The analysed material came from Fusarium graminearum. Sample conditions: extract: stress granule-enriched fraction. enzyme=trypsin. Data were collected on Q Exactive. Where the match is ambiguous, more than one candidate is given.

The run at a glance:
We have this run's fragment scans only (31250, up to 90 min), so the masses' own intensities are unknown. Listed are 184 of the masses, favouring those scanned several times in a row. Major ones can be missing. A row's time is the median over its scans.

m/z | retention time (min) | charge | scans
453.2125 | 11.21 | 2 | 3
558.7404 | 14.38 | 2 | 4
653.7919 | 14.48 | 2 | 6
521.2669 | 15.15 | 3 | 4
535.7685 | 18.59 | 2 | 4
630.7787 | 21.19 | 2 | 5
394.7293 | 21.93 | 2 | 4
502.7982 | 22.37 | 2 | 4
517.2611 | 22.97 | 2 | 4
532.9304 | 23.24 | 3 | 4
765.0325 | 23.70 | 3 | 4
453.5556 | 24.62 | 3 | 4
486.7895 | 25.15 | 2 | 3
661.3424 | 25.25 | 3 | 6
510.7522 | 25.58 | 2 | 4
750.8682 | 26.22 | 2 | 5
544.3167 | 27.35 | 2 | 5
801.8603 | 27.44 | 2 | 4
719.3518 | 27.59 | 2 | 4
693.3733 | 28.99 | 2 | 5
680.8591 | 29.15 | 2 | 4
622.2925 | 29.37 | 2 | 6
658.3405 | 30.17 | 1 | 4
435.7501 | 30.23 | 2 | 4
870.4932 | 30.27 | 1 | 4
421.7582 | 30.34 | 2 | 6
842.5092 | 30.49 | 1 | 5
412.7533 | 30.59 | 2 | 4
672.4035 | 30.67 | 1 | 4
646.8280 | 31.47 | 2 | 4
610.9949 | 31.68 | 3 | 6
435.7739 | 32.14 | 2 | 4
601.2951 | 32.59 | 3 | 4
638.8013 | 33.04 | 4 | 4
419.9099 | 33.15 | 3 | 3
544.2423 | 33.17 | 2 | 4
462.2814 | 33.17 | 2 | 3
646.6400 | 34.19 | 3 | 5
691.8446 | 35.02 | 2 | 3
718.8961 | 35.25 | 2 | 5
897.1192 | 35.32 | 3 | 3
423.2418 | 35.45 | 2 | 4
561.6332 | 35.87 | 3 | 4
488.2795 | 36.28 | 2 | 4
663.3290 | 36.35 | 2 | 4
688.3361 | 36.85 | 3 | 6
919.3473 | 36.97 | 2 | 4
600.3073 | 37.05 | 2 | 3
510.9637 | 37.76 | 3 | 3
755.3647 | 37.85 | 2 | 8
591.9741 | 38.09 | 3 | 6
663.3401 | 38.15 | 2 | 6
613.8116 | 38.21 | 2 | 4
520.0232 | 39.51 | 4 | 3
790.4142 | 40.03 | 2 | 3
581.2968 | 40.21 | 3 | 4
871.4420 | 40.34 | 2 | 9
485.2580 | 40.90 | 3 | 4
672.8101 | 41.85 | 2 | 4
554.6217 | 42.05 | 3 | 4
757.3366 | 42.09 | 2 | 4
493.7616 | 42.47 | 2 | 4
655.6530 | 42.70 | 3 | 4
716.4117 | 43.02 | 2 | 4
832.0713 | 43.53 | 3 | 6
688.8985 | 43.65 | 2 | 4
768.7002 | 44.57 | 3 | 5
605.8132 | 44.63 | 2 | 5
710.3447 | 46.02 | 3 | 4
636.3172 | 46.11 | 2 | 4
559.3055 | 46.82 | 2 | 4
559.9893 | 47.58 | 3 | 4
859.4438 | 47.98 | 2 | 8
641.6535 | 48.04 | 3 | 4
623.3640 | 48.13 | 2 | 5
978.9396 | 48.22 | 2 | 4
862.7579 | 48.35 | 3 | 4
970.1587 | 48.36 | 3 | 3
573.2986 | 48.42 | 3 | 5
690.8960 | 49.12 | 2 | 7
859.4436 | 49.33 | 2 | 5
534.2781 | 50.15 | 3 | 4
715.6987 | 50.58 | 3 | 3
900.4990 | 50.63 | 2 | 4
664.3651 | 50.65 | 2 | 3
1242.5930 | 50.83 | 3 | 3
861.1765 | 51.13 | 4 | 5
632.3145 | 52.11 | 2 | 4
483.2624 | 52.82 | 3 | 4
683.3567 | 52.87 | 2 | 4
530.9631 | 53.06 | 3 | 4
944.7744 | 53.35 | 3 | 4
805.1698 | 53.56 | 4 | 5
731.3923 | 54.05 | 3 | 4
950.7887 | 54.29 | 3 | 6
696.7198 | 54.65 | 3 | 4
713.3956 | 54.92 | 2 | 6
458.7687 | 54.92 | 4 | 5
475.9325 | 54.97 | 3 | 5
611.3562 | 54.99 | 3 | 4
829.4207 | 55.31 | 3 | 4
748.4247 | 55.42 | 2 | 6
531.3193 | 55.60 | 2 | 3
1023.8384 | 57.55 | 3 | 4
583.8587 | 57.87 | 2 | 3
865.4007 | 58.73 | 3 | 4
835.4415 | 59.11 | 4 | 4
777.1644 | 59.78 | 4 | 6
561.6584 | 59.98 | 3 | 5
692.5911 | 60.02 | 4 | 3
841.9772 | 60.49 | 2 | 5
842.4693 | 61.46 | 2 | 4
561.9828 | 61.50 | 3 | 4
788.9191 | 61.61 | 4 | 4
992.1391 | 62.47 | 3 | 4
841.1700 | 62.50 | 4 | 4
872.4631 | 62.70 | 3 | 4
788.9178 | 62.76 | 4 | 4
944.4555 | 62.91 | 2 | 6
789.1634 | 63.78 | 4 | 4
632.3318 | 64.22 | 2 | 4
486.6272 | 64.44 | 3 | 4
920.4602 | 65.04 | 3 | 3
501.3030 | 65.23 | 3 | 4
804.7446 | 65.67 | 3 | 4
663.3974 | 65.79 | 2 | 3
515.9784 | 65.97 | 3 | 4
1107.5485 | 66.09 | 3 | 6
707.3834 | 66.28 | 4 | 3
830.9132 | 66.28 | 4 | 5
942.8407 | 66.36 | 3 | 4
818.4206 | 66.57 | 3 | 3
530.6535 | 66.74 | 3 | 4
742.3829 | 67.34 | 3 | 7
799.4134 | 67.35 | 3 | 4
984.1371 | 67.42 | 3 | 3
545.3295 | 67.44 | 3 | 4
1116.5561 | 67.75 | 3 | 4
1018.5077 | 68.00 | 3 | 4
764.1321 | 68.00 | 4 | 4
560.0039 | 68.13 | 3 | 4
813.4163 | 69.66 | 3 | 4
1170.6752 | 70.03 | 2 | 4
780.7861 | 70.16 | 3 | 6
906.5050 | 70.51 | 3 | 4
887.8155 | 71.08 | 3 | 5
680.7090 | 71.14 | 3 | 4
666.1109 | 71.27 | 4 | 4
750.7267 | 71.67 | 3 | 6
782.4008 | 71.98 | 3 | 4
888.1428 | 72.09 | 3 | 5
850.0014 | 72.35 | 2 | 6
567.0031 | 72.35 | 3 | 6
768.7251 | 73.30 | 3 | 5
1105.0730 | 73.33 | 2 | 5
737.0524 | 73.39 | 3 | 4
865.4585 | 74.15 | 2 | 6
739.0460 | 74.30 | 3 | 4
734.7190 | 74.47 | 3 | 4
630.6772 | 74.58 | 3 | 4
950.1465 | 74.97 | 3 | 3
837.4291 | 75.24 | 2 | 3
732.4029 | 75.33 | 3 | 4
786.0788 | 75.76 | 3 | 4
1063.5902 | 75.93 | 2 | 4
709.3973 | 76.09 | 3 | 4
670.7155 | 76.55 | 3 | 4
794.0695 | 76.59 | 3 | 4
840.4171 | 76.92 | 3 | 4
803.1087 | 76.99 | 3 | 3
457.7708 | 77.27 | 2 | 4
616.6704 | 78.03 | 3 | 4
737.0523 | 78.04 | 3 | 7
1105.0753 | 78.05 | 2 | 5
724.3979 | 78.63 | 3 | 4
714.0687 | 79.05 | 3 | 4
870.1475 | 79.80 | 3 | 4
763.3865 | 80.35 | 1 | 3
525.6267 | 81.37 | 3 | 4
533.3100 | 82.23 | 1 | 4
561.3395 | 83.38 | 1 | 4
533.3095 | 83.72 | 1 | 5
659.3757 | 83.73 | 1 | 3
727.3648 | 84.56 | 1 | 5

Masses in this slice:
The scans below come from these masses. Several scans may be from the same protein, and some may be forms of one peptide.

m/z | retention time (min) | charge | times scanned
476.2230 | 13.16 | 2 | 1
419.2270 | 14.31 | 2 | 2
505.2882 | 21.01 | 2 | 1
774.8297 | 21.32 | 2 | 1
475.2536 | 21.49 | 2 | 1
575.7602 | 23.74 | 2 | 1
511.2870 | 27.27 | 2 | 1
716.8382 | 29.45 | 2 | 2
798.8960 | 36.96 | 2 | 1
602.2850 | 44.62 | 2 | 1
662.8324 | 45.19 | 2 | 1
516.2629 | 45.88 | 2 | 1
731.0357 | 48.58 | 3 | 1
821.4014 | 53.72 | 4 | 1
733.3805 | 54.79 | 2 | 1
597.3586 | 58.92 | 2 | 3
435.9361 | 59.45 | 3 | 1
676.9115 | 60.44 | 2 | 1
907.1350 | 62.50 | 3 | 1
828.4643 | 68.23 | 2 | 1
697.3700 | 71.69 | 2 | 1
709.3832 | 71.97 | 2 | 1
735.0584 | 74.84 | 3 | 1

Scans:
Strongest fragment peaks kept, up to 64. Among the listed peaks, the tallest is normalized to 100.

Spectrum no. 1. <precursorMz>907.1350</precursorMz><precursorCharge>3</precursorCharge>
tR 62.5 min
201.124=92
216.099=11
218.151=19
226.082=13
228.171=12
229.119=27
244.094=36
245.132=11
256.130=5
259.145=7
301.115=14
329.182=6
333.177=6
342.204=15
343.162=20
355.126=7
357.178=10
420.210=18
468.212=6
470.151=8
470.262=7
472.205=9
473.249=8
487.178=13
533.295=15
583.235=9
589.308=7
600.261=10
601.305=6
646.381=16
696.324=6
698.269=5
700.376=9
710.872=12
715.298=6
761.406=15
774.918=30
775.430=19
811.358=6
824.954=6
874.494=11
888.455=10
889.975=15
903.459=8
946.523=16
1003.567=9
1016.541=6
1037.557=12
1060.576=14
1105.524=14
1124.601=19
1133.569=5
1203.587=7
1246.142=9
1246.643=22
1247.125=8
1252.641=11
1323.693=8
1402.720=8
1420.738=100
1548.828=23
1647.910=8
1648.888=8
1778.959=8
Explained peaks: y2 = 218.151, y3 = 333.177, y4 = 420.210, y5 = 533.295, y6 = 646.381, y7 = 761.406, y8 = 874.494, y9 = 1037.557, y11 = 1252.641, y12 = 1323.693, y13 = 1420.738, y13 2+ = 710.872, y14 = 1548.828, y14 2+ = 774.918, y15 = 1647.910, y16 = 1778.959, y16 2+ = 889.975, y17 2+ = 946.523, y19 2+ = 1060.576, y21 2+ = 1124.601, y23 2+ = 1246.142, b2 = 229.119, b3 = 343.162, b4 = 472.205, b6 = 600.261, b7 = 715.298, y13-H2O = 1402.720, b6-NH3 = 583.235, b7-NH3 = 698.269, b8-NH3 = 811.358, a2 = 201.124, int(SQ) = 216.099, int(NE-H2O) = 226.082, int(VK) = 228.171, int(NE) = 244.094, int(IM) = 245.132, int(PAS) = 256.130, int(NEG) = 301.115, int(DII) = 342.204, int(INE) = 357.178, y23 2+ iso1 = 1246.643
Rank 1: DINEGADIIMVKPASQYLDIISDAK
Confidence: almost certain

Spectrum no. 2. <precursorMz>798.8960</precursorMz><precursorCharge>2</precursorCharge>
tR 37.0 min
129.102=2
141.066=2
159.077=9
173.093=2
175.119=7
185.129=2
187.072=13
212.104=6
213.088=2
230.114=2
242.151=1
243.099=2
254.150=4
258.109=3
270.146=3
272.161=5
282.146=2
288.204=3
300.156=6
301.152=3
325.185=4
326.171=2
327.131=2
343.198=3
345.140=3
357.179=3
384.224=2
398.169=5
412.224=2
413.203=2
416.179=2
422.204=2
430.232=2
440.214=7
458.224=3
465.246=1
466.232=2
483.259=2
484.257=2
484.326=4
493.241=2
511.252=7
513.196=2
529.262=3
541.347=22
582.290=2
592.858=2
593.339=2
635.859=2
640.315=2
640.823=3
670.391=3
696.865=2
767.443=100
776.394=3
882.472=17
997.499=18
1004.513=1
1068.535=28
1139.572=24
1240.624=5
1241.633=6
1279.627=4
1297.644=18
Explained peaks: y1 = 175.119, y2 = 288.204, y4 = 484.326, y5 = 541.347, y6 = 670.391, y7 = 767.443, y8 = 882.472, y9 = 997.499, y10 = 1068.535, y11 = 1139.572, y12 = 1240.624, y13 = 1297.644, b2 = 187.072, b3 = 300.156, b4 = 357.179, b5 = 458.224, b6 = 529.262, y13-H2O = 1279.627, y13-H2O 2+ = 640.315, y14-H2O 2+ = 696.865, b3-H2O = 282.146, b5-H2O = 440.214, b6-H2O = 511.252, b7-H2O = 582.290, a2 = 159.077, a3 = 272.161, a5 = 430.232, int(TA) = 173.093, int(AL) = 185.129, int(GTA-H2O) = 212.104, int(DP) = 213.088, int(GTA) = 230.114, int(ALG) = 242.151, int(GPV) = 254.150, int(AAD) = 258.109, int(GTAA) = 301.152, int(ALGT) = 343.198, y12 iso1 = 1241.633
Rank 1: DALGTAADDPEGPVIR
Confidence: almost certain

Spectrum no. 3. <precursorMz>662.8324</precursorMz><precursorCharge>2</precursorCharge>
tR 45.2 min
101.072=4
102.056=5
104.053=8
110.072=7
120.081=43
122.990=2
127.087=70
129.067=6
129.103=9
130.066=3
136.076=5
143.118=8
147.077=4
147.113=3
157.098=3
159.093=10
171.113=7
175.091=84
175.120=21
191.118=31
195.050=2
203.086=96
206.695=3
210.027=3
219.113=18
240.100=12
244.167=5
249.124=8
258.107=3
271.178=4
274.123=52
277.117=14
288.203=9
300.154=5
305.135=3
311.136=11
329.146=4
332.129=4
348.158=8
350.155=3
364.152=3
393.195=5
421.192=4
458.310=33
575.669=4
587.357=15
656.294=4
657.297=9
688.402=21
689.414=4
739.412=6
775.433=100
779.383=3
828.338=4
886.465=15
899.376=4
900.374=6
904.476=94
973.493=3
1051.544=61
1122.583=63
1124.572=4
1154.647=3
Explained peaks: y1 = 175.120, y2 = 288.203, y4 = 458.310, y5 = 587.357, y6 = 688.402, y7 = 775.433, y8 = 904.476, y9 = 1051.544, y10 = 1122.583, b2 = 203.086, b3 = 274.123, b4 = 421.192, y2-NH3 = 271.178, y8-H2O = 886.465, a2 = 175.091, a4 = 393.195, int(GI-CO) = 143.118, int(GI) = 171.113, int(AF-CO) = 191.118, int(AF) = 219.113, int(FE-CO) = 249.124, int(FE) = 277.117, int(EGI) = 300.154, int(AFE) = 348.158, int(MAF) = 350.155, int(FES) = 364.152, immonium E = 102.056, immonium M = 104.053, immonium F = 120.081
Rank 1: AMAFESTEGILR
Confidence: almost certain

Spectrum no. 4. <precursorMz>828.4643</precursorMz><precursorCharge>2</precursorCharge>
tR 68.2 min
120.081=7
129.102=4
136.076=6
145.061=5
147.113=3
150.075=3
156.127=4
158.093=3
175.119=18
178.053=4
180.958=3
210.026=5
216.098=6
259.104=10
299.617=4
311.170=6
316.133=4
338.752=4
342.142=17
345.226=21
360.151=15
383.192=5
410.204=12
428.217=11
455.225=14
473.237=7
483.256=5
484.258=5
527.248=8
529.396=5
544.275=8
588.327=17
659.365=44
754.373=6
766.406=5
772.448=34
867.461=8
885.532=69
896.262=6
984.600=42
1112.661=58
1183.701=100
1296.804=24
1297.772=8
Explained peaks: nothing assigned
Rank 1: no peptide assigned

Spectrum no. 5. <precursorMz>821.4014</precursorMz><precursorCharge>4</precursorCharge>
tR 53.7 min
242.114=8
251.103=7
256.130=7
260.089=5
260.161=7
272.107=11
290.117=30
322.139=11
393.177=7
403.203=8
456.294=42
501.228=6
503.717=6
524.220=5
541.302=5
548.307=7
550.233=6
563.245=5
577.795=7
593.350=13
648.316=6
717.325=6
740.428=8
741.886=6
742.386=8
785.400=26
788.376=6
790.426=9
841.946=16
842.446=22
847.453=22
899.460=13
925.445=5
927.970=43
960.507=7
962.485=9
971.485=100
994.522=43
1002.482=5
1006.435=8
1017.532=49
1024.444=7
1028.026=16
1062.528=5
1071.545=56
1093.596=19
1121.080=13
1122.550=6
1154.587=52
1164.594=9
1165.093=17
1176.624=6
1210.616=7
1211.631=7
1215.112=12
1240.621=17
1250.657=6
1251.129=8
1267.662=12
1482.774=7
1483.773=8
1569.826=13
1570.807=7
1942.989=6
Explained peaks: y4 = 456.294, y5 = 593.350, y6 = 740.428, y8 = 960.507, y9 = 1017.532, y10 = 1154.587, y10 2+ = 577.795, y11 = 1267.662, y13 = 1482.774, y13 2+ = 741.886, y14 2+ = 785.400, y15 2+ = 841.946, y16 2+ = 899.460, y17 2+ = 927.970, y18 2+ = 971.485, y19 2+ = 1028.026, y20 2+ = 1071.545, y21 2+ = 1121.080, y22 2+ = 1164.594, y23 2+ = 1215.112, b3 = 290.117, b5 = 524.220, y18-H2O 2+ = 962.485, y20-H2O 2+ = 1062.528, b3-H2O = 272.107, b11-H2O = 1024.444, int(SY) = 251.103, int(SGD) = 260.089, int(SYA) = 322.139, y13 2+ iso1 = 742.386, y15 2+ iso1 = 842.446, y22 2+ iso1 = 1165.093, y13 iso1 = 1483.773
Rank 1: AMSYASTAATSVSISGDISSQLHGGYFHPLAR
Confidence: almost certain

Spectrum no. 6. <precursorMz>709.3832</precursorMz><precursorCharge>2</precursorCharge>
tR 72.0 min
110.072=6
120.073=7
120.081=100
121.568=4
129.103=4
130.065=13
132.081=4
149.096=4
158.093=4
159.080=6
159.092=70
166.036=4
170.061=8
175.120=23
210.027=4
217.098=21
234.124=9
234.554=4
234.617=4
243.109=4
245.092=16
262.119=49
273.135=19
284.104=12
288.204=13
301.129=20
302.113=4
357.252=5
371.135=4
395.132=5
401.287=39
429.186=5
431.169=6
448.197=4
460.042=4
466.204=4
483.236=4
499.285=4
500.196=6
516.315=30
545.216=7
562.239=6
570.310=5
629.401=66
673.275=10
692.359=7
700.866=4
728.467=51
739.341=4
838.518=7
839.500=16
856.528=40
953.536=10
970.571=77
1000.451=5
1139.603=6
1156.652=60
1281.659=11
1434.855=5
Explained peaks: y1 = 175.120, y2 = 288.204, y3 = 401.287, y4 = 516.315, y5 = 629.401, y6 = 728.467, y7 = 856.528, y8 = 970.571, y9 = 1156.652, b2 = 262.119, b3 = 448.197, b4 = 562.239, y1-NH3 = 158.093, y4-NH3 = 499.285, y7-H2O = 838.518, y7-NH3 = 839.500, y8-NH3 = 953.536, y9-NH3 2+ = 570.310, b2-NH3 = 245.092, b3-NH3 = 431.169, b4-NH3 = 545.216, b5-NH3 = 673.275, b8-NH3 = 1000.451, a2 = 234.124, prec-NH3 2+ = 700.866, int(NQ) = 243.109, int(NW-CO) = 273.135, int(NW) = 301.129, int(WNQ) = 429.186, immonium F = 120.081, immonium W = 159.092
Rank 1: FNWNQVLDILR
Confidence: almost certain

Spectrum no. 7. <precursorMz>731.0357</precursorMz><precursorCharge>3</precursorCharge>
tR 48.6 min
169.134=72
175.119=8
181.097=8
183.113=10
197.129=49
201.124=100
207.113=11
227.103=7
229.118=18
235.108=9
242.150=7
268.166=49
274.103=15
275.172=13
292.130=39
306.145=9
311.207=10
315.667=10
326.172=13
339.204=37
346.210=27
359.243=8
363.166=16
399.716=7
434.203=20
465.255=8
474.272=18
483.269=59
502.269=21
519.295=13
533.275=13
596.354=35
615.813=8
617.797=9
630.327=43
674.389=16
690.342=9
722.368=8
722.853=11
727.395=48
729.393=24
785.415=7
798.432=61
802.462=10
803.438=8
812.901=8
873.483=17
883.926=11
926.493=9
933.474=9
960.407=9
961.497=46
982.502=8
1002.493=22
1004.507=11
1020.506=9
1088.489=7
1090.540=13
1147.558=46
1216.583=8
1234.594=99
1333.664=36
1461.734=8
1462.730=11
Explained peaks: y3 = 275.172, y4 = 346.210, y5 = 483.269, y6 = 596.354, y7 = 727.395, y8 = 798.432, y8 2+ = 399.716, y9 = 961.497, y10 = 1090.540, y11 = 1147.558, y12 = 1234.594, y12 2+ = 617.797, y13 = 1333.664, y14 = 1461.734, y15 2+ = 812.901, y17 2+ = 883.926, y18 2+ = 933.474, b2 = 229.118, b3 = 326.172, y12-H2O = 1216.583, y14-H2O 2+ = 722.368, y14-NH3 2+ = 722.853, a2 = 201.124, int(PV-CO) = 169.134, int(PV) = 197.129, int(AY-CO) = 207.113, int(AY) = 235.108, int(VAA) = 242.150, int(PVA) = 268.166, int(SGE) = 274.103, int(YQ) = 292.130, int(AAY) = 306.145, int(PVAA) = 339.204, int(AYQ) = 363.166, int(AAYQ) = 434.203, int(PVAAY) = 502.269, int(PVAAYQ) = 630.327, y14 iso1 = 1462.730
Rank 1: DLPVAAYQVSGEYAMIHAGAK
Confidence: almost certain

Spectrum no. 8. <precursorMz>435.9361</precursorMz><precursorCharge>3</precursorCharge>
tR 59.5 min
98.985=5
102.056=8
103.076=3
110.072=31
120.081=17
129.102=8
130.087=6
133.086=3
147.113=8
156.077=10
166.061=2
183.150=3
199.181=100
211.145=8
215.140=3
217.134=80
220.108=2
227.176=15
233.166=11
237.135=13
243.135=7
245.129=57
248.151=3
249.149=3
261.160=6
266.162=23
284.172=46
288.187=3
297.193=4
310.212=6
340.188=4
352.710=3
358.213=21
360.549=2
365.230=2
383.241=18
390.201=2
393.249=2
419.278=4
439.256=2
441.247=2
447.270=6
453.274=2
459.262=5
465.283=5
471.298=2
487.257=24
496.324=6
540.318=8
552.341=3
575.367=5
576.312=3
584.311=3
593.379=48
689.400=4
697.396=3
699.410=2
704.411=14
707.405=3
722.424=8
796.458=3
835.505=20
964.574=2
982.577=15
Explained peaks: y1 = 147.113, y2 = 284.172, y3 = 383.241, y4 = 496.324, y5 = 593.379, y5 2+ = 297.193, y6 = 722.424, y7 = 835.505, y8 = 982.577, y9 2+ = 540.318, y9 3+ = 360.549, b2 = 227.176, b4 = 471.298, y1-H2O = 129.102, y1-NH3 = 130.087, y2-H2O = 266.162, y3-H2O = 365.230, y6-H2O = 704.411, y6-H2O 2+ = 352.710, a2 = 199.181, int(IP-CO) = 183.150, int(IP) = 211.145, int(LE-CO) = 215.140, int(PF-CO) = 217.134, int(FL-CO) = 233.166, int(VH) = 237.135, int(LE) = 243.135, int(PF) = 245.129, int(FL) = 261.160, int(PLV) = 310.212, int(LEP) = 340.188, int(IPF) = 358.213, int(FLE) = 390.201, int(EPLV) = 439.256, int(PLVH) = 447.270, int(LEPL) = 453.274, int(PFLE) = 487.257, int(PFLEP) = 584.311, int(PFLEPL) = 697.396, immonium E = 102.056, immonium H = 110.072, immonium F = 120.081
Rank 1: LIPFLEPLVHK
Confidence: almost certain

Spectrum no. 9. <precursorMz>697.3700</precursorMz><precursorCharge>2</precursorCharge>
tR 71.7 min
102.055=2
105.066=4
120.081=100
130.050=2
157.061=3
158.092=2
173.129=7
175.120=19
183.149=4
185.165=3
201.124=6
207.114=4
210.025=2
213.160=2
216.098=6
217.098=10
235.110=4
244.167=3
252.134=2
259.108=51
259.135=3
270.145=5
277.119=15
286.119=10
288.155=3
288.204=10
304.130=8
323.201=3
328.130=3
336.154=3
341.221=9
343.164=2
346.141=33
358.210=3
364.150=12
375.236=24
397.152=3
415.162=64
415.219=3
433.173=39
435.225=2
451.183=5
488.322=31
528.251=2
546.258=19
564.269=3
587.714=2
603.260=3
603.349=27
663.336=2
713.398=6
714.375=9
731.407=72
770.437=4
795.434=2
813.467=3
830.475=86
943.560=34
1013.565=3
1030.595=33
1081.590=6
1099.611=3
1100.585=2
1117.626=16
Explained peaks: y1 = 175.120, y2 = 288.204, y3 = 375.236, y4 = 488.322, y5 = 603.349, y6 = 731.407, y7 = 830.475, y8 = 943.560, y9 = 1030.595, y10 = 1117.626, b1 = 130.050, b2 = 277.119, b3 = 364.150, b4 = 451.183, b5 = 564.269, b6 = 663.336, y1-NH3 = 158.092, y3-NH3 = 358.210, y6-H2O = 713.398, y6-NH3 = 714.375, y9-NH3 = 1013.565, y10-H2O = 1099.611, b2-H2O = 259.108, b3-H2O = 346.141, b4-H2O = 433.173, b5-H2O = 546.258, a1 = 102.055, a3 = 336.154, int(SL-CO) = 173.129, int(LV-CO) = 185.165, int(SL) = 201.124, int(FS-CO) = 207.114, int(LV) = 213.160, int(FS-H2O) = 217.098, int(FS) = 235.110, int(SSL-H2O) = 270.145, int(SSL) = 288.155, int(LVQ) = 341.221, int(VQD) = 343.164, int(FSSL) = 435.225, immonium F = 120.081
Rank 1: (ac)-SFSSLVQDLSLR
Confidence: almost certain

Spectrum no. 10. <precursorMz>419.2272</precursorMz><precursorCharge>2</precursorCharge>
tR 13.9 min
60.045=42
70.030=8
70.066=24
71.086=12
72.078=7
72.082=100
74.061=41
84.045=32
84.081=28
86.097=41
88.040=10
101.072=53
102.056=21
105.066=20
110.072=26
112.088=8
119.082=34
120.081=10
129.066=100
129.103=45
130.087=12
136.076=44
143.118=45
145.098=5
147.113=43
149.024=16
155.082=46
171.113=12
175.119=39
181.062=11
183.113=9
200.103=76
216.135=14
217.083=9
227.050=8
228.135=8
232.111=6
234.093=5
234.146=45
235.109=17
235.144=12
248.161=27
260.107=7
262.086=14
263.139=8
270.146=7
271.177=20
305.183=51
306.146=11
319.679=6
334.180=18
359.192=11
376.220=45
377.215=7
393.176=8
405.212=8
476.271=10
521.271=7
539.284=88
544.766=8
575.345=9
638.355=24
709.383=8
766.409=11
Explained peaks: y1 = 147.113, y2 = 234.146, y3 = 305.183, y4 = 376.220, y5 = 539.284, y5 2+ = 270.146, y6 = 638.355, y6 2+ = 319.679, y7 = 709.383, y8 = 766.409, b2 = 129.066, b3 = 200.103, y1-H2O = 129.103, y1-NH3 = 130.087, y2-H2O = 216.135, y4-NH3 = 359.192, y5-H2O = 521.271, a2 = 101.072, int(AV-CO) = 143.118, int(AV) = 171.113, int(GAV) = 228.135, int(YA) = 235.109, int(VY-CO) = 235.144, int(VY) = 263.139, int(YAA) = 306.146, int(AVY) = 334.180, int(YAAS) = 393.176, int(AVYA) = 405.212, immonium S = 60.045, immonium V = 72.082, immonium K-NH3 = 84.081, immonium Y = 136.076
Rank 1: AGAVYAASK
Confidence: almost certain

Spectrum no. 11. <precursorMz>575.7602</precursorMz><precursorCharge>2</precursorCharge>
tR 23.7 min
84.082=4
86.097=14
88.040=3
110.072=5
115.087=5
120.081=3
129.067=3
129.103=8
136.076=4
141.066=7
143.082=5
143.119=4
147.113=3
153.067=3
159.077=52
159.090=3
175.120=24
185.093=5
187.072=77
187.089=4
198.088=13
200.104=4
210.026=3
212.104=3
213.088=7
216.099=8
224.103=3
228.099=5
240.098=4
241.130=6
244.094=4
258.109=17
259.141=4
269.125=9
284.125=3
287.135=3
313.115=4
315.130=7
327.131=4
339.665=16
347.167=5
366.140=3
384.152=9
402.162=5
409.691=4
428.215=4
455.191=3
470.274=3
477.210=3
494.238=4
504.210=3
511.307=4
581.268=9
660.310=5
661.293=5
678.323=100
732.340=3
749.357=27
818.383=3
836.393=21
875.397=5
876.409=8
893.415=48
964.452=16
Explained peaks: y1 = 175.120, y3 = 347.167, y4 = 494.238, y5 = 581.268, y6 = 678.323, y6 2+ = 339.665, y7 = 749.357, y8 = 836.393, y9 = 893.415, y10 = 964.452, b2 = 187.072, b3 = 258.109, b4 = 315.130, b5 = 402.162, y4-NH3 = 477.210, y6-H2O = 660.310, y6-NH3 = 661.293, y7-NH3 = 732.340, y8-H2O = 818.383, y8-H2O 2+ = 409.691, y9-H2O = 875.397, b3-H2O = 240.098, b5-H2O = 384.152, b6-H2O = 455.191, a1 = 88.040, a2 = 159.077, a4 = 287.135, int(AA-CO) = 115.087, int(AG) = 129.067, int(AA) = 143.082, int(PS) = 185.093, int(AGS-H2O) = 198.088, int(AAG) = 200.104, int(AGS) = 216.099, int(PSFGD) = 504.210, immonium F = 120.081
Rank 1: DAAGSAPSFGDR
Confidence: almost certain

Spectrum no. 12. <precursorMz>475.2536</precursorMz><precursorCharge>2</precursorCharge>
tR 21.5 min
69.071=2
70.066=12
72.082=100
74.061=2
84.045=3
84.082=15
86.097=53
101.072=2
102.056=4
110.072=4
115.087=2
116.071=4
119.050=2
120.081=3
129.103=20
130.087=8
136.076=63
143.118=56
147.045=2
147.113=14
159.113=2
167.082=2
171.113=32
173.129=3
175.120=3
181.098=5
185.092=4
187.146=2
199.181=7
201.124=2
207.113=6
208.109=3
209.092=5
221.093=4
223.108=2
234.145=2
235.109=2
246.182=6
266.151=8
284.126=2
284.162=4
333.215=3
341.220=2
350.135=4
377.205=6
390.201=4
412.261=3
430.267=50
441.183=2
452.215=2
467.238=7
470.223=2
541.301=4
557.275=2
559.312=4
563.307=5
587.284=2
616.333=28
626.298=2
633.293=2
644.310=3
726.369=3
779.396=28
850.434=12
Explained peaks: y1 = 147.113, y2 = 246.182, y3 = 333.215, y4 = 430.267, y5 = 559.312, y6 = 616.333, y7 = 779.396, y7 2+ = 390.201, y8 = 850.434, b2 = 171.113, y1-H2O = 129.103, y1-NH3 = 130.087, y4-H2O = 412.261, y5-H2O = 541.301, a2 = 143.118, int(PS-H2O) = 167.082, int(PS) = 185.092, int(AY-CO) = 207.113, int(YG) = 221.093, int(AY) = 235.109, int(PSV-H2O) = 266.151, int(GEP) = 284.126, int(PSV) = 284.162, int(YGE) = 350.135, immonium P = 70.066, immonium V = 72.082, immonium E-H2O = 84.045, immonium K-NH3 = 84.082, immonium E = 102.056, immonium Y = 136.076
Rank 1: VAYGEPSVK
Confidence: almost certain

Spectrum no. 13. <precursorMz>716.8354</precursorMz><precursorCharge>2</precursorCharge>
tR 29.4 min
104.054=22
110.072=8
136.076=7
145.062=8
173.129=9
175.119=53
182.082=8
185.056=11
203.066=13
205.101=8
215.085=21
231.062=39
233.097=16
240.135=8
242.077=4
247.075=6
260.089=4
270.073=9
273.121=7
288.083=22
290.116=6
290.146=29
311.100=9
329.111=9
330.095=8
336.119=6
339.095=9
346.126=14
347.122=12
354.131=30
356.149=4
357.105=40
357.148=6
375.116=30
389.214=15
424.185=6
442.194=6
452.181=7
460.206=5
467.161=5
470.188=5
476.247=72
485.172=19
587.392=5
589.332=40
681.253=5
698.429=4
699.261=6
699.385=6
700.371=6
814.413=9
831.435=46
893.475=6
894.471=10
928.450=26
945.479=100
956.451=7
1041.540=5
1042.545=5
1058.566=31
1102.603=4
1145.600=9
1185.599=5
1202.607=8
Explained peaks: y1 = 175.119, y2 = 290.146, y3 = 389.214, y4 = 476.247, y5 = 589.332, y7 = 831.435, y8 = 945.479, y9 = 1058.566, y10 = 1145.600, y11 = 1202.607, b2 = 231.062, b3 = 288.083, b4 = 375.116, y2-NH3 = 273.121, y6-H2O = 699.385, y6-NH3 = 700.371, y7-NH3 = 814.413, y8-NH3 = 928.450, y9-NH3 = 1041.540, y11-NH3 = 1185.599, b3-H2O = 270.073, b4-H2O = 357.105, b5-H2O = 470.188, b7-NH3 = 699.261, a2 = 203.066, a3 = 260.089, a4 = 347.122, int(GS) = 145.062, y9-NH3 iso1 = 1042.545
Rank 1: DDGSLNNQLSVDR
Confidence: almost certain

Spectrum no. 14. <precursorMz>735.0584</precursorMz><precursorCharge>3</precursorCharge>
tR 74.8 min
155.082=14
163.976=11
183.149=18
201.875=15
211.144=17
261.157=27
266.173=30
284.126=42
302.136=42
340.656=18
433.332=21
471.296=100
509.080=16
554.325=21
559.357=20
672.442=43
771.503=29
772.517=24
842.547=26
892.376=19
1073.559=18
Explained peaks: nothing assigned
Rank 1: unknown

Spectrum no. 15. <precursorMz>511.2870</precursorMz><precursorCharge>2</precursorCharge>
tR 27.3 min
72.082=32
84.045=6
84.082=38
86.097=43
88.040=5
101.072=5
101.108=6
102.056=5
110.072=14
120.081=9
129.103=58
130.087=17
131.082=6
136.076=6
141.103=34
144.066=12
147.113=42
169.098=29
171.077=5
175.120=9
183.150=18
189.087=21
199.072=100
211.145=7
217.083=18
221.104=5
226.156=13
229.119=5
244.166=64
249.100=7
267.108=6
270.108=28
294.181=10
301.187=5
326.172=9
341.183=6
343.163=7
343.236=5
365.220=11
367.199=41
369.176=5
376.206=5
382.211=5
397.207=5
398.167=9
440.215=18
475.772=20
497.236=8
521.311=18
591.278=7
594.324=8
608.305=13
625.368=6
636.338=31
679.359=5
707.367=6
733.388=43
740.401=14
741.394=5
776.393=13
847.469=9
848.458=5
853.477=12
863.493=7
Explained peaks: y1 = 147.113, y2 = 244.166, y3 = 343.236, y6 = 625.368, y7 = 740.401, y8 = 853.477, y9 2+ = 475.772, b2 = 169.098, b4 = 397.207, b6 = 608.305, y1-H2O = 129.103, y1-NH3 = 130.087, y2-H2O = 226.156, b6-NH3 = 591.278, a2 = 141.103, int(PLD) = 326.172, int(LDN) = 343.163, int(PAVP) = 365.220, int(NPAV) = 382.211, int(DNPA) = 398.167, int(PLDN) = 440.215, immonium V = 72.082, immonium K-NH3 = 84.082, immonium L/I = 86.097, immonium D = 88.040, immonium K = 101.108
Rank 1: APLDNPAVPK
Confidence: almost certain

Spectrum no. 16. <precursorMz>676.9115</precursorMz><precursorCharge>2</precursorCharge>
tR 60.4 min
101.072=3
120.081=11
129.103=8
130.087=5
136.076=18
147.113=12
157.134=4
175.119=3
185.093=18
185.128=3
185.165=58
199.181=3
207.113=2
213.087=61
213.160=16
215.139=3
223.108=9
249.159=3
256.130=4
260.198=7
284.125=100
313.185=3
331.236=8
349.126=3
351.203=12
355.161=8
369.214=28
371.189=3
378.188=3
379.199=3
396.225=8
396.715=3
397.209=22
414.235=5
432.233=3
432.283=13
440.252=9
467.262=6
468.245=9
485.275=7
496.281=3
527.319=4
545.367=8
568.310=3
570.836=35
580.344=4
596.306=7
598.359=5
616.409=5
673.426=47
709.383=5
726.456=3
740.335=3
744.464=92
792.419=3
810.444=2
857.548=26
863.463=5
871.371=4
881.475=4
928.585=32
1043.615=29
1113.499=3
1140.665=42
Explained peaks: y1 = 147.113, y2 = 260.198, y3 = 331.236, y4 = 432.283, y5 = 545.367, y6 = 616.409, y7 = 673.426, y8 = 744.464, y9 = 857.548, y10 = 928.585, y11 = 1043.615, y12 = 1140.665, y12 2+ = 570.836, b2 = 213.160, b5 = 496.281, y1-H2O = 129.103, y1-NH3 = 130.087, y8-H2O = 726.456, a2 = 185.165, int(AI-CO) = 157.134, int(PD-CO) = 185.093, int(AI) = 185.128, int(PD) = 213.087, int(LT) = 215.139, int(PDA) = 284.125, int(AIAG) = 313.185, int(IPDA) = 397.209, int(PDAIA) = 468.245
Rank 1: VIPDAIAGALTALK
Confidence: almost certain

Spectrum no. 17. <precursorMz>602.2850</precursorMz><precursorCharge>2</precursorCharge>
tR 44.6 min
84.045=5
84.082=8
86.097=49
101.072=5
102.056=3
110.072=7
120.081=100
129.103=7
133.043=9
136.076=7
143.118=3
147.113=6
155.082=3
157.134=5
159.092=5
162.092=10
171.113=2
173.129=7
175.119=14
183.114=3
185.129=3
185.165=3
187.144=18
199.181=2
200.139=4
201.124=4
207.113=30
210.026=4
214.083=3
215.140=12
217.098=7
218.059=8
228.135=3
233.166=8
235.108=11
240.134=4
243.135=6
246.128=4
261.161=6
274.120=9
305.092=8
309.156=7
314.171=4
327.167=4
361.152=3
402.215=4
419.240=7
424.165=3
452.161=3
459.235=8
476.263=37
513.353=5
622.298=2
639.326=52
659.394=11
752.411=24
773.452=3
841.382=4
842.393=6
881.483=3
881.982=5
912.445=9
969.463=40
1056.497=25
Explained peaks: y1 = 175.119, y3 = 419.240, y4 = 476.263, y5 = 639.326, y6 = 752.411, y7 = 912.445, y8 = 969.463, y9 = 1056.497, b2 = 235.108, b4 = 452.161, y3-NH3 = 402.215, y4-NH3 = 459.235, y5-NH3 = 622.298, b2-H2O = 217.098, b3-H2O = 274.120, a2 = 207.113, a4 = 424.165, int(GP) = 155.082, int(GC(cam)) = 218.059, int(SGC(cam)) = 305.092, immonium L/I = 86.097, immonium F = 120.081, immonium C(cam) = 133.043, immonium Y = 136.076
Rank 1: FSGC(cam)LYGPFR
Confidence: almost certain

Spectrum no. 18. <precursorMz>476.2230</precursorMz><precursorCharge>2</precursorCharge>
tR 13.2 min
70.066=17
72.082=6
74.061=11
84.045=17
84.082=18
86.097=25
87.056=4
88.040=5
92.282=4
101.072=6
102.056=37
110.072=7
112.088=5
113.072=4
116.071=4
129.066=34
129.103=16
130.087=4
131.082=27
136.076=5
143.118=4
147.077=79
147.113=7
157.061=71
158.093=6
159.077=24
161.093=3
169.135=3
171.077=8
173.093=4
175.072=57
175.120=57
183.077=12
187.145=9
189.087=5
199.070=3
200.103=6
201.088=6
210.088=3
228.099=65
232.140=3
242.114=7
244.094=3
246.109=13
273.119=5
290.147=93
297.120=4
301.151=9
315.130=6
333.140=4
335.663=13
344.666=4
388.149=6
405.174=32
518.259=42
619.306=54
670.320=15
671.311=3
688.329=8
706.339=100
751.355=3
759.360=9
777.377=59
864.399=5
Explained peaks: y1 = 175.120, y2 = 290.147, y3 = 405.174, y4 = 518.259, y5 = 619.306, y6 = 706.339, y7 = 777.377, b2 = 175.072, b3 = 246.109, b4 = 333.140, y1-NH3 = 158.093, y2-NH3 = 273.119, y3-NH3 = 388.149, y5-H2O 2+ = 301.151, y6-H2O = 688.329, y6-H2O 2+ = 344.666, y7-H2O = 759.360, b2-H2O = 157.061, b3-H2O = 228.099, b4-H2O = 315.130, a2 = 147.077, int(SA-CO) = 131.082, int(SA) = 159.077, int(ST-CO) = 161.093, int(ST-H2O) = 171.077, int(ST) = 189.087, immonium T = 74.061, immonium L/I = 86.097, immonium D = 88.040, immonium R-NH3 = 112.088
Rank 1: SSASTLDDR
Confidence: almost certain

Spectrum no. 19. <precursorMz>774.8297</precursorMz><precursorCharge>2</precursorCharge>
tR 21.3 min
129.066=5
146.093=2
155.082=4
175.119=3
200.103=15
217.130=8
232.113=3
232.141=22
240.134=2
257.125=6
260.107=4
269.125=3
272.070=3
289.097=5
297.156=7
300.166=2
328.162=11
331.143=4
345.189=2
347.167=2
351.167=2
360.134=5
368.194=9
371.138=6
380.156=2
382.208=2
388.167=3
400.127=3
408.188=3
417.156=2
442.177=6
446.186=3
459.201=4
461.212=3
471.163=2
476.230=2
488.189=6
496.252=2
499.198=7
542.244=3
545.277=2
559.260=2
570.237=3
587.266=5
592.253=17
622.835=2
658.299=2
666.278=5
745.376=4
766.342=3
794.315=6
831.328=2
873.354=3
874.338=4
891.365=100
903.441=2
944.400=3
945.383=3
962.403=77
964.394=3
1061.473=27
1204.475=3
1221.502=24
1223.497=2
Explained peaks: y1 = 175.119, y2 = 232.141, y3 = 347.167, y4 = 461.212, y5 = 592.253, y7 = 794.315, y8 = 891.365, y8 2+ = 446.186, y9 = 962.403, y10 = 1061.473, y11 = 1221.502, b2 = 129.066, b3 = 200.103, b4 = 328.162, b5 = 488.189, b6 = 587.266, b7 = 658.299, y8-H2O = 873.354, y8-NH3 = 874.338, y9-H2O = 944.400, y9-NH3 = 945.383, y11-NH3 = 1204.475, y12-H2O 2+ = 666.278, b5-NH3 = 471.163, b6-NH3 = 570.237, a4 = 300.166, int(C(cam)V-CO) = 232.113, int(GAQ) = 257.125, int(C(cam)V) = 260.107, int(QC(cam)) = 289.097, int(C(cam)VA) = 331.143, int(AQC(cam)) = 360.134, int(QC(cam)V) = 388.167, int(GAQC(cam)) = 417.156, int(AQC(cam)V) = 459.201
Rank 1: AGAQC(cam)VAPSDMNDGR
Confidence: almost certain

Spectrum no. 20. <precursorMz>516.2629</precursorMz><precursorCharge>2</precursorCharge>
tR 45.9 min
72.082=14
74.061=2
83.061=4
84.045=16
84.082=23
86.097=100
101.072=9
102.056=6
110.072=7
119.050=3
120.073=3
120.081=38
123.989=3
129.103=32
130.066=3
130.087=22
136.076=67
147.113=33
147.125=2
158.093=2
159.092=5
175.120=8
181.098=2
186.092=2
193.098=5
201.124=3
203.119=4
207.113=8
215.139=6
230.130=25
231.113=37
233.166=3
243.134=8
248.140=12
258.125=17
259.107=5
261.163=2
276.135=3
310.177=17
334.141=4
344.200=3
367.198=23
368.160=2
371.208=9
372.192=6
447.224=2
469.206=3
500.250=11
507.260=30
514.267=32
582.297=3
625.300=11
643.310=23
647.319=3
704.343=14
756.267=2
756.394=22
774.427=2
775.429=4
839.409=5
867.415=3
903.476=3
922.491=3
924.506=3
Explained peaks: y1 = 147.113, y2 = 310.177, y3 = 367.198, y4 = 514.267, y5 = 643.310, y6 = 756.394, b2 = 276.135, y1-H2O = 129.103, y1-NH3 = 130.087, y5-H2O = 625.300, b2-H2O = 258.125, b2-NH3 = 259.107, b3-H2O = 371.208, b3-NH3 = 372.192, b4-H2O = 500.250, b5-H2O = 647.319, b6-H2O = 704.343, a1 = 101.072, a2 = 248.140, prec-H2O 2+ = 507.260, int(LE-CO) = 215.139, int(FL-CO) = 233.166, int(LE) = 243.134, int(FL) = 261.163, int(EFG) = 334.141, int(FGY) = 368.160, int(LEFG) = 447.224, immonium E-H2O = 84.045, immonium K-NH3 = 84.082, immonium L/I = 86.097, immonium E = 102.056, immonium F = 120.081, immonium Y = 136.076
Rank 1: QFLEFGYK
Confidence: almost certain

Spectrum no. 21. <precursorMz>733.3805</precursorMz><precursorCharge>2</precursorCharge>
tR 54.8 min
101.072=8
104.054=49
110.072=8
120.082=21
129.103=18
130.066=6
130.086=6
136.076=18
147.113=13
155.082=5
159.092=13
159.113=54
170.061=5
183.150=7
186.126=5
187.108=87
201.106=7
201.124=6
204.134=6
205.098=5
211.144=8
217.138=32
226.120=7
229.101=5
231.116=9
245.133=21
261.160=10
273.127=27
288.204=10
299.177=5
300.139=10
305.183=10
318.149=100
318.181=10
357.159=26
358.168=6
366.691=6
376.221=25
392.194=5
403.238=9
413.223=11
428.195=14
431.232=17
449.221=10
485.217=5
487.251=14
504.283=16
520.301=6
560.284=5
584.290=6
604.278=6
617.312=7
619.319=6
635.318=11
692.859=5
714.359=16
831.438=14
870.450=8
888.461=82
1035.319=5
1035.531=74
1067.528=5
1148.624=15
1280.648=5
Explained peaks: y1 = 147.113, y3 = 305.183, y4 = 376.221, y5 = 504.283, y7 2+ = 366.691, y9 = 888.461, y10 = 1035.531, y11 = 1148.624, b2 = 187.108, b3 = 318.149, b4 = 431.232, b6 = 635.318, b8 = 831.438, y1-H2O = 129.103, y1-NH3 = 130.086, y5-NH3 = 487.251, y7-H2O = 714.359, y9-H2O = 870.450, b3-H2O = 300.139, b4-H2O = 413.223, b5-H2O = 560.284, b6-H2O = 617.312, a2 = 159.113, a4 = 403.238, int(PM-CO) = 201.106, int(FG) = 205.098, int(ML-CO) = 217.138, int(PM) = 229.101, int(VM) = 231.116, int(ML) = 245.133, int(LF) = 261.160, int(LFG) = 318.181, int(PMQ) = 357.159, int(PMQA) = 428.195, int(MLFG) = 449.221, int(PMQAG) = 485.217, immonium Q = 101.072, immonium M = 104.054, immonium F = 120.082
Rank 1: SVMLFGVPMQAGTK
Confidence: almost certain

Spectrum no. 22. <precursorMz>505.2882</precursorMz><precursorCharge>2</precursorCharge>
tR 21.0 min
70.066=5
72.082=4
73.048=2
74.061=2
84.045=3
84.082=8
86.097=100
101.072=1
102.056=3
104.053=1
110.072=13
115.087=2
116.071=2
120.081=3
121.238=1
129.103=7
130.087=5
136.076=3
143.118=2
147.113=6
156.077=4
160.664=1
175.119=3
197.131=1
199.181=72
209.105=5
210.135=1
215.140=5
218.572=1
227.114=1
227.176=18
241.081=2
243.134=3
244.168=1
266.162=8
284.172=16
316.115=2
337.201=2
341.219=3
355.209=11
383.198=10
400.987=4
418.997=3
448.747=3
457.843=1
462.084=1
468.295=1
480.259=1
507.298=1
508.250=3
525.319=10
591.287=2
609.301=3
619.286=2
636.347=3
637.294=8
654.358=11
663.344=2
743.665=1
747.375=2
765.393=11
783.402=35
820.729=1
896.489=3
Explained peaks: y1 = 147.113, y2 = 284.172, y3 = 355.209, y4 = 468.295, y5 = 525.319, y6 = 654.358, y7 = 783.402, y8 = 896.489, y8 2+ = 448.747, b2 = 227.176, y1-H2O = 129.103, y1-NH3 = 130.087, y2-H2O = 266.162, y3-H2O = 337.201, y6-H2O = 636.347, y7-H2O = 765.393, y7-H2O 2+ = 383.198, a2 = 199.181, int(AH) = 209.105, int(IE-CO) = 215.140, int(IE) = 243.134, int(EEG) = 316.115, immonium E-H2O = 84.045, immonium K-NH3 = 84.082, immonium L/I = 86.097, immonium E = 102.056, immonium H = 110.072
Rank 1: LIEEGIAHK
Confidence: almost certain

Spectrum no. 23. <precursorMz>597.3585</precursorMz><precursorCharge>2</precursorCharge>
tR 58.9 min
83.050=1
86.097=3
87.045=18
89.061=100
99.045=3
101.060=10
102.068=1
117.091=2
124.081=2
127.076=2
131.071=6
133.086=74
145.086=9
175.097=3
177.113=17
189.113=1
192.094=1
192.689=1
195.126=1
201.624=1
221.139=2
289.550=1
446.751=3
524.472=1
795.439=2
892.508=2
Explained peaks: nothing assigned
Rank 1: unknown

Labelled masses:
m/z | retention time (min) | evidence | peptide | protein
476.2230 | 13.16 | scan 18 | SSASTLDDR | Delta-aminolevulinic acid dehydratase (A0A2H3FJM3)
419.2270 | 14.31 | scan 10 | AGAVYAASK | NAD-dependent epimerase/dehydratase domain-containing protein (A0A2H3H007)
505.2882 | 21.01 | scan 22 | LIEEGIAHK | Delta-aminolevulinic acid dehydratase (A0A2H3FJM3)
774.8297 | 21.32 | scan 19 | AGAQC(cam)VAPSDMNDGR | Delta-aminolevulinic acid dehydratase (A0A2H3FJM3)
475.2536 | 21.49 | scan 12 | VAYGEPSVK | NAD-dependent epimerase/dehydratase domain-containing protein (A0A2H3H007)
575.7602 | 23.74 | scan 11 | DAAGSAPSFGDR | Delta-aminolevulinic acid dehydratase (A0A2H3FJM3)
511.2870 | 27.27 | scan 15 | APLDNPAVPK | NAD-dependent epimerase/dehydratase domain-containing protein (A0A2H3H007)
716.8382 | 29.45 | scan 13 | DDGSLNNQLSVDR | Delta-aminolevulinic acid dehydratase (A0A2H3FJM3)
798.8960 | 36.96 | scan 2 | DALGTAADDPEGPVIR | Delta-aminolevulinic acid dehydratase (A0A2H3FJM3)
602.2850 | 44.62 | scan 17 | FSGC(cam)LYGPFR | Delta-aminolevulinic acid dehydratase (A0A2H3FJM3)
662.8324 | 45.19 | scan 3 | AMAFESTEGILR | Delta-aminolevulinic acid dehydratase (A0A2H3FJM3)
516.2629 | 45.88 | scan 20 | QFLEFGYK | NAD-dependent epimerase/dehydratase domain-containing protein (A0A2H3H007)
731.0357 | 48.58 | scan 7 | DLPVAAYQVSGEYAMIHAGAK | Delta-aminolevulinic acid dehydratase (A0A2H3FJM3)
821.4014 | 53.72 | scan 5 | AMSYASTAATSVSISGDISSQLHGGYFHPLAR | Delta-aminolevulinic acid dehydratase (A0A2H3FJM3)
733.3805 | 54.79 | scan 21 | SVMLFGVPMQAGTK | Delta-aminolevulinic acid dehydratase (A0A2H3FJM3)
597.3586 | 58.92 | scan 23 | unassigned | -
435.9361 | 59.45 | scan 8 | LIPFLEPLVHK | Delta-aminolevulinic acid dehydratase (A0A2H3FJM3)
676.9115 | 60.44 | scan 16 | VIPDAIAGALTALK | NAD-dependent epimerase/dehydratase domain-containing protein (A0A2H3H007)
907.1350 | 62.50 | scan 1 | DINEGADIIMVKPASQYLDIISDAK | Delta-aminolevulinic acid dehydratase (A0A2H3FJM3)
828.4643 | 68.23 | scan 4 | unassigned | -
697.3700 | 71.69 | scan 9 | (ac)-SFSSLVQDLSLR | Delta-aminolevulinic acid dehydratase (A0A2H3FJM3)
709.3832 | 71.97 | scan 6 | FNWNQVLDILR | NAD-dependent epimerase/dehydratase domain-containing protein (A0A2H3H007)
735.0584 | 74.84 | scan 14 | unassigned | -

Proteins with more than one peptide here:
- Scans 1, 2, 3, 5, 7, 8, 9, 11, 13, 17, 18, 19, 21 and 22: 14 peptides of Delta-aminolevulinic acid dehydratase (FUG_LOCUS35223, A0A2H3FJM3, Gibberella zeae). These scans cover residues 2-13, 28-36, 43-74, 117-127, 131-160, 194-206, 217-231, 239-247, 257-278, 298-322, 327-347 and 355-366 of its 386 residues.
- Scans 6, 10, 12, 15, 16 and 20: 6 peptides of NAD-dependent epimerase/dehydratase domain-containing protein (FUG_LOCUS202761, A0A2H3H007, Gibberella zeae). These scans cover residues 2-11, 31-38, 105-127, 174-182 and 283-293 of its 368 residues.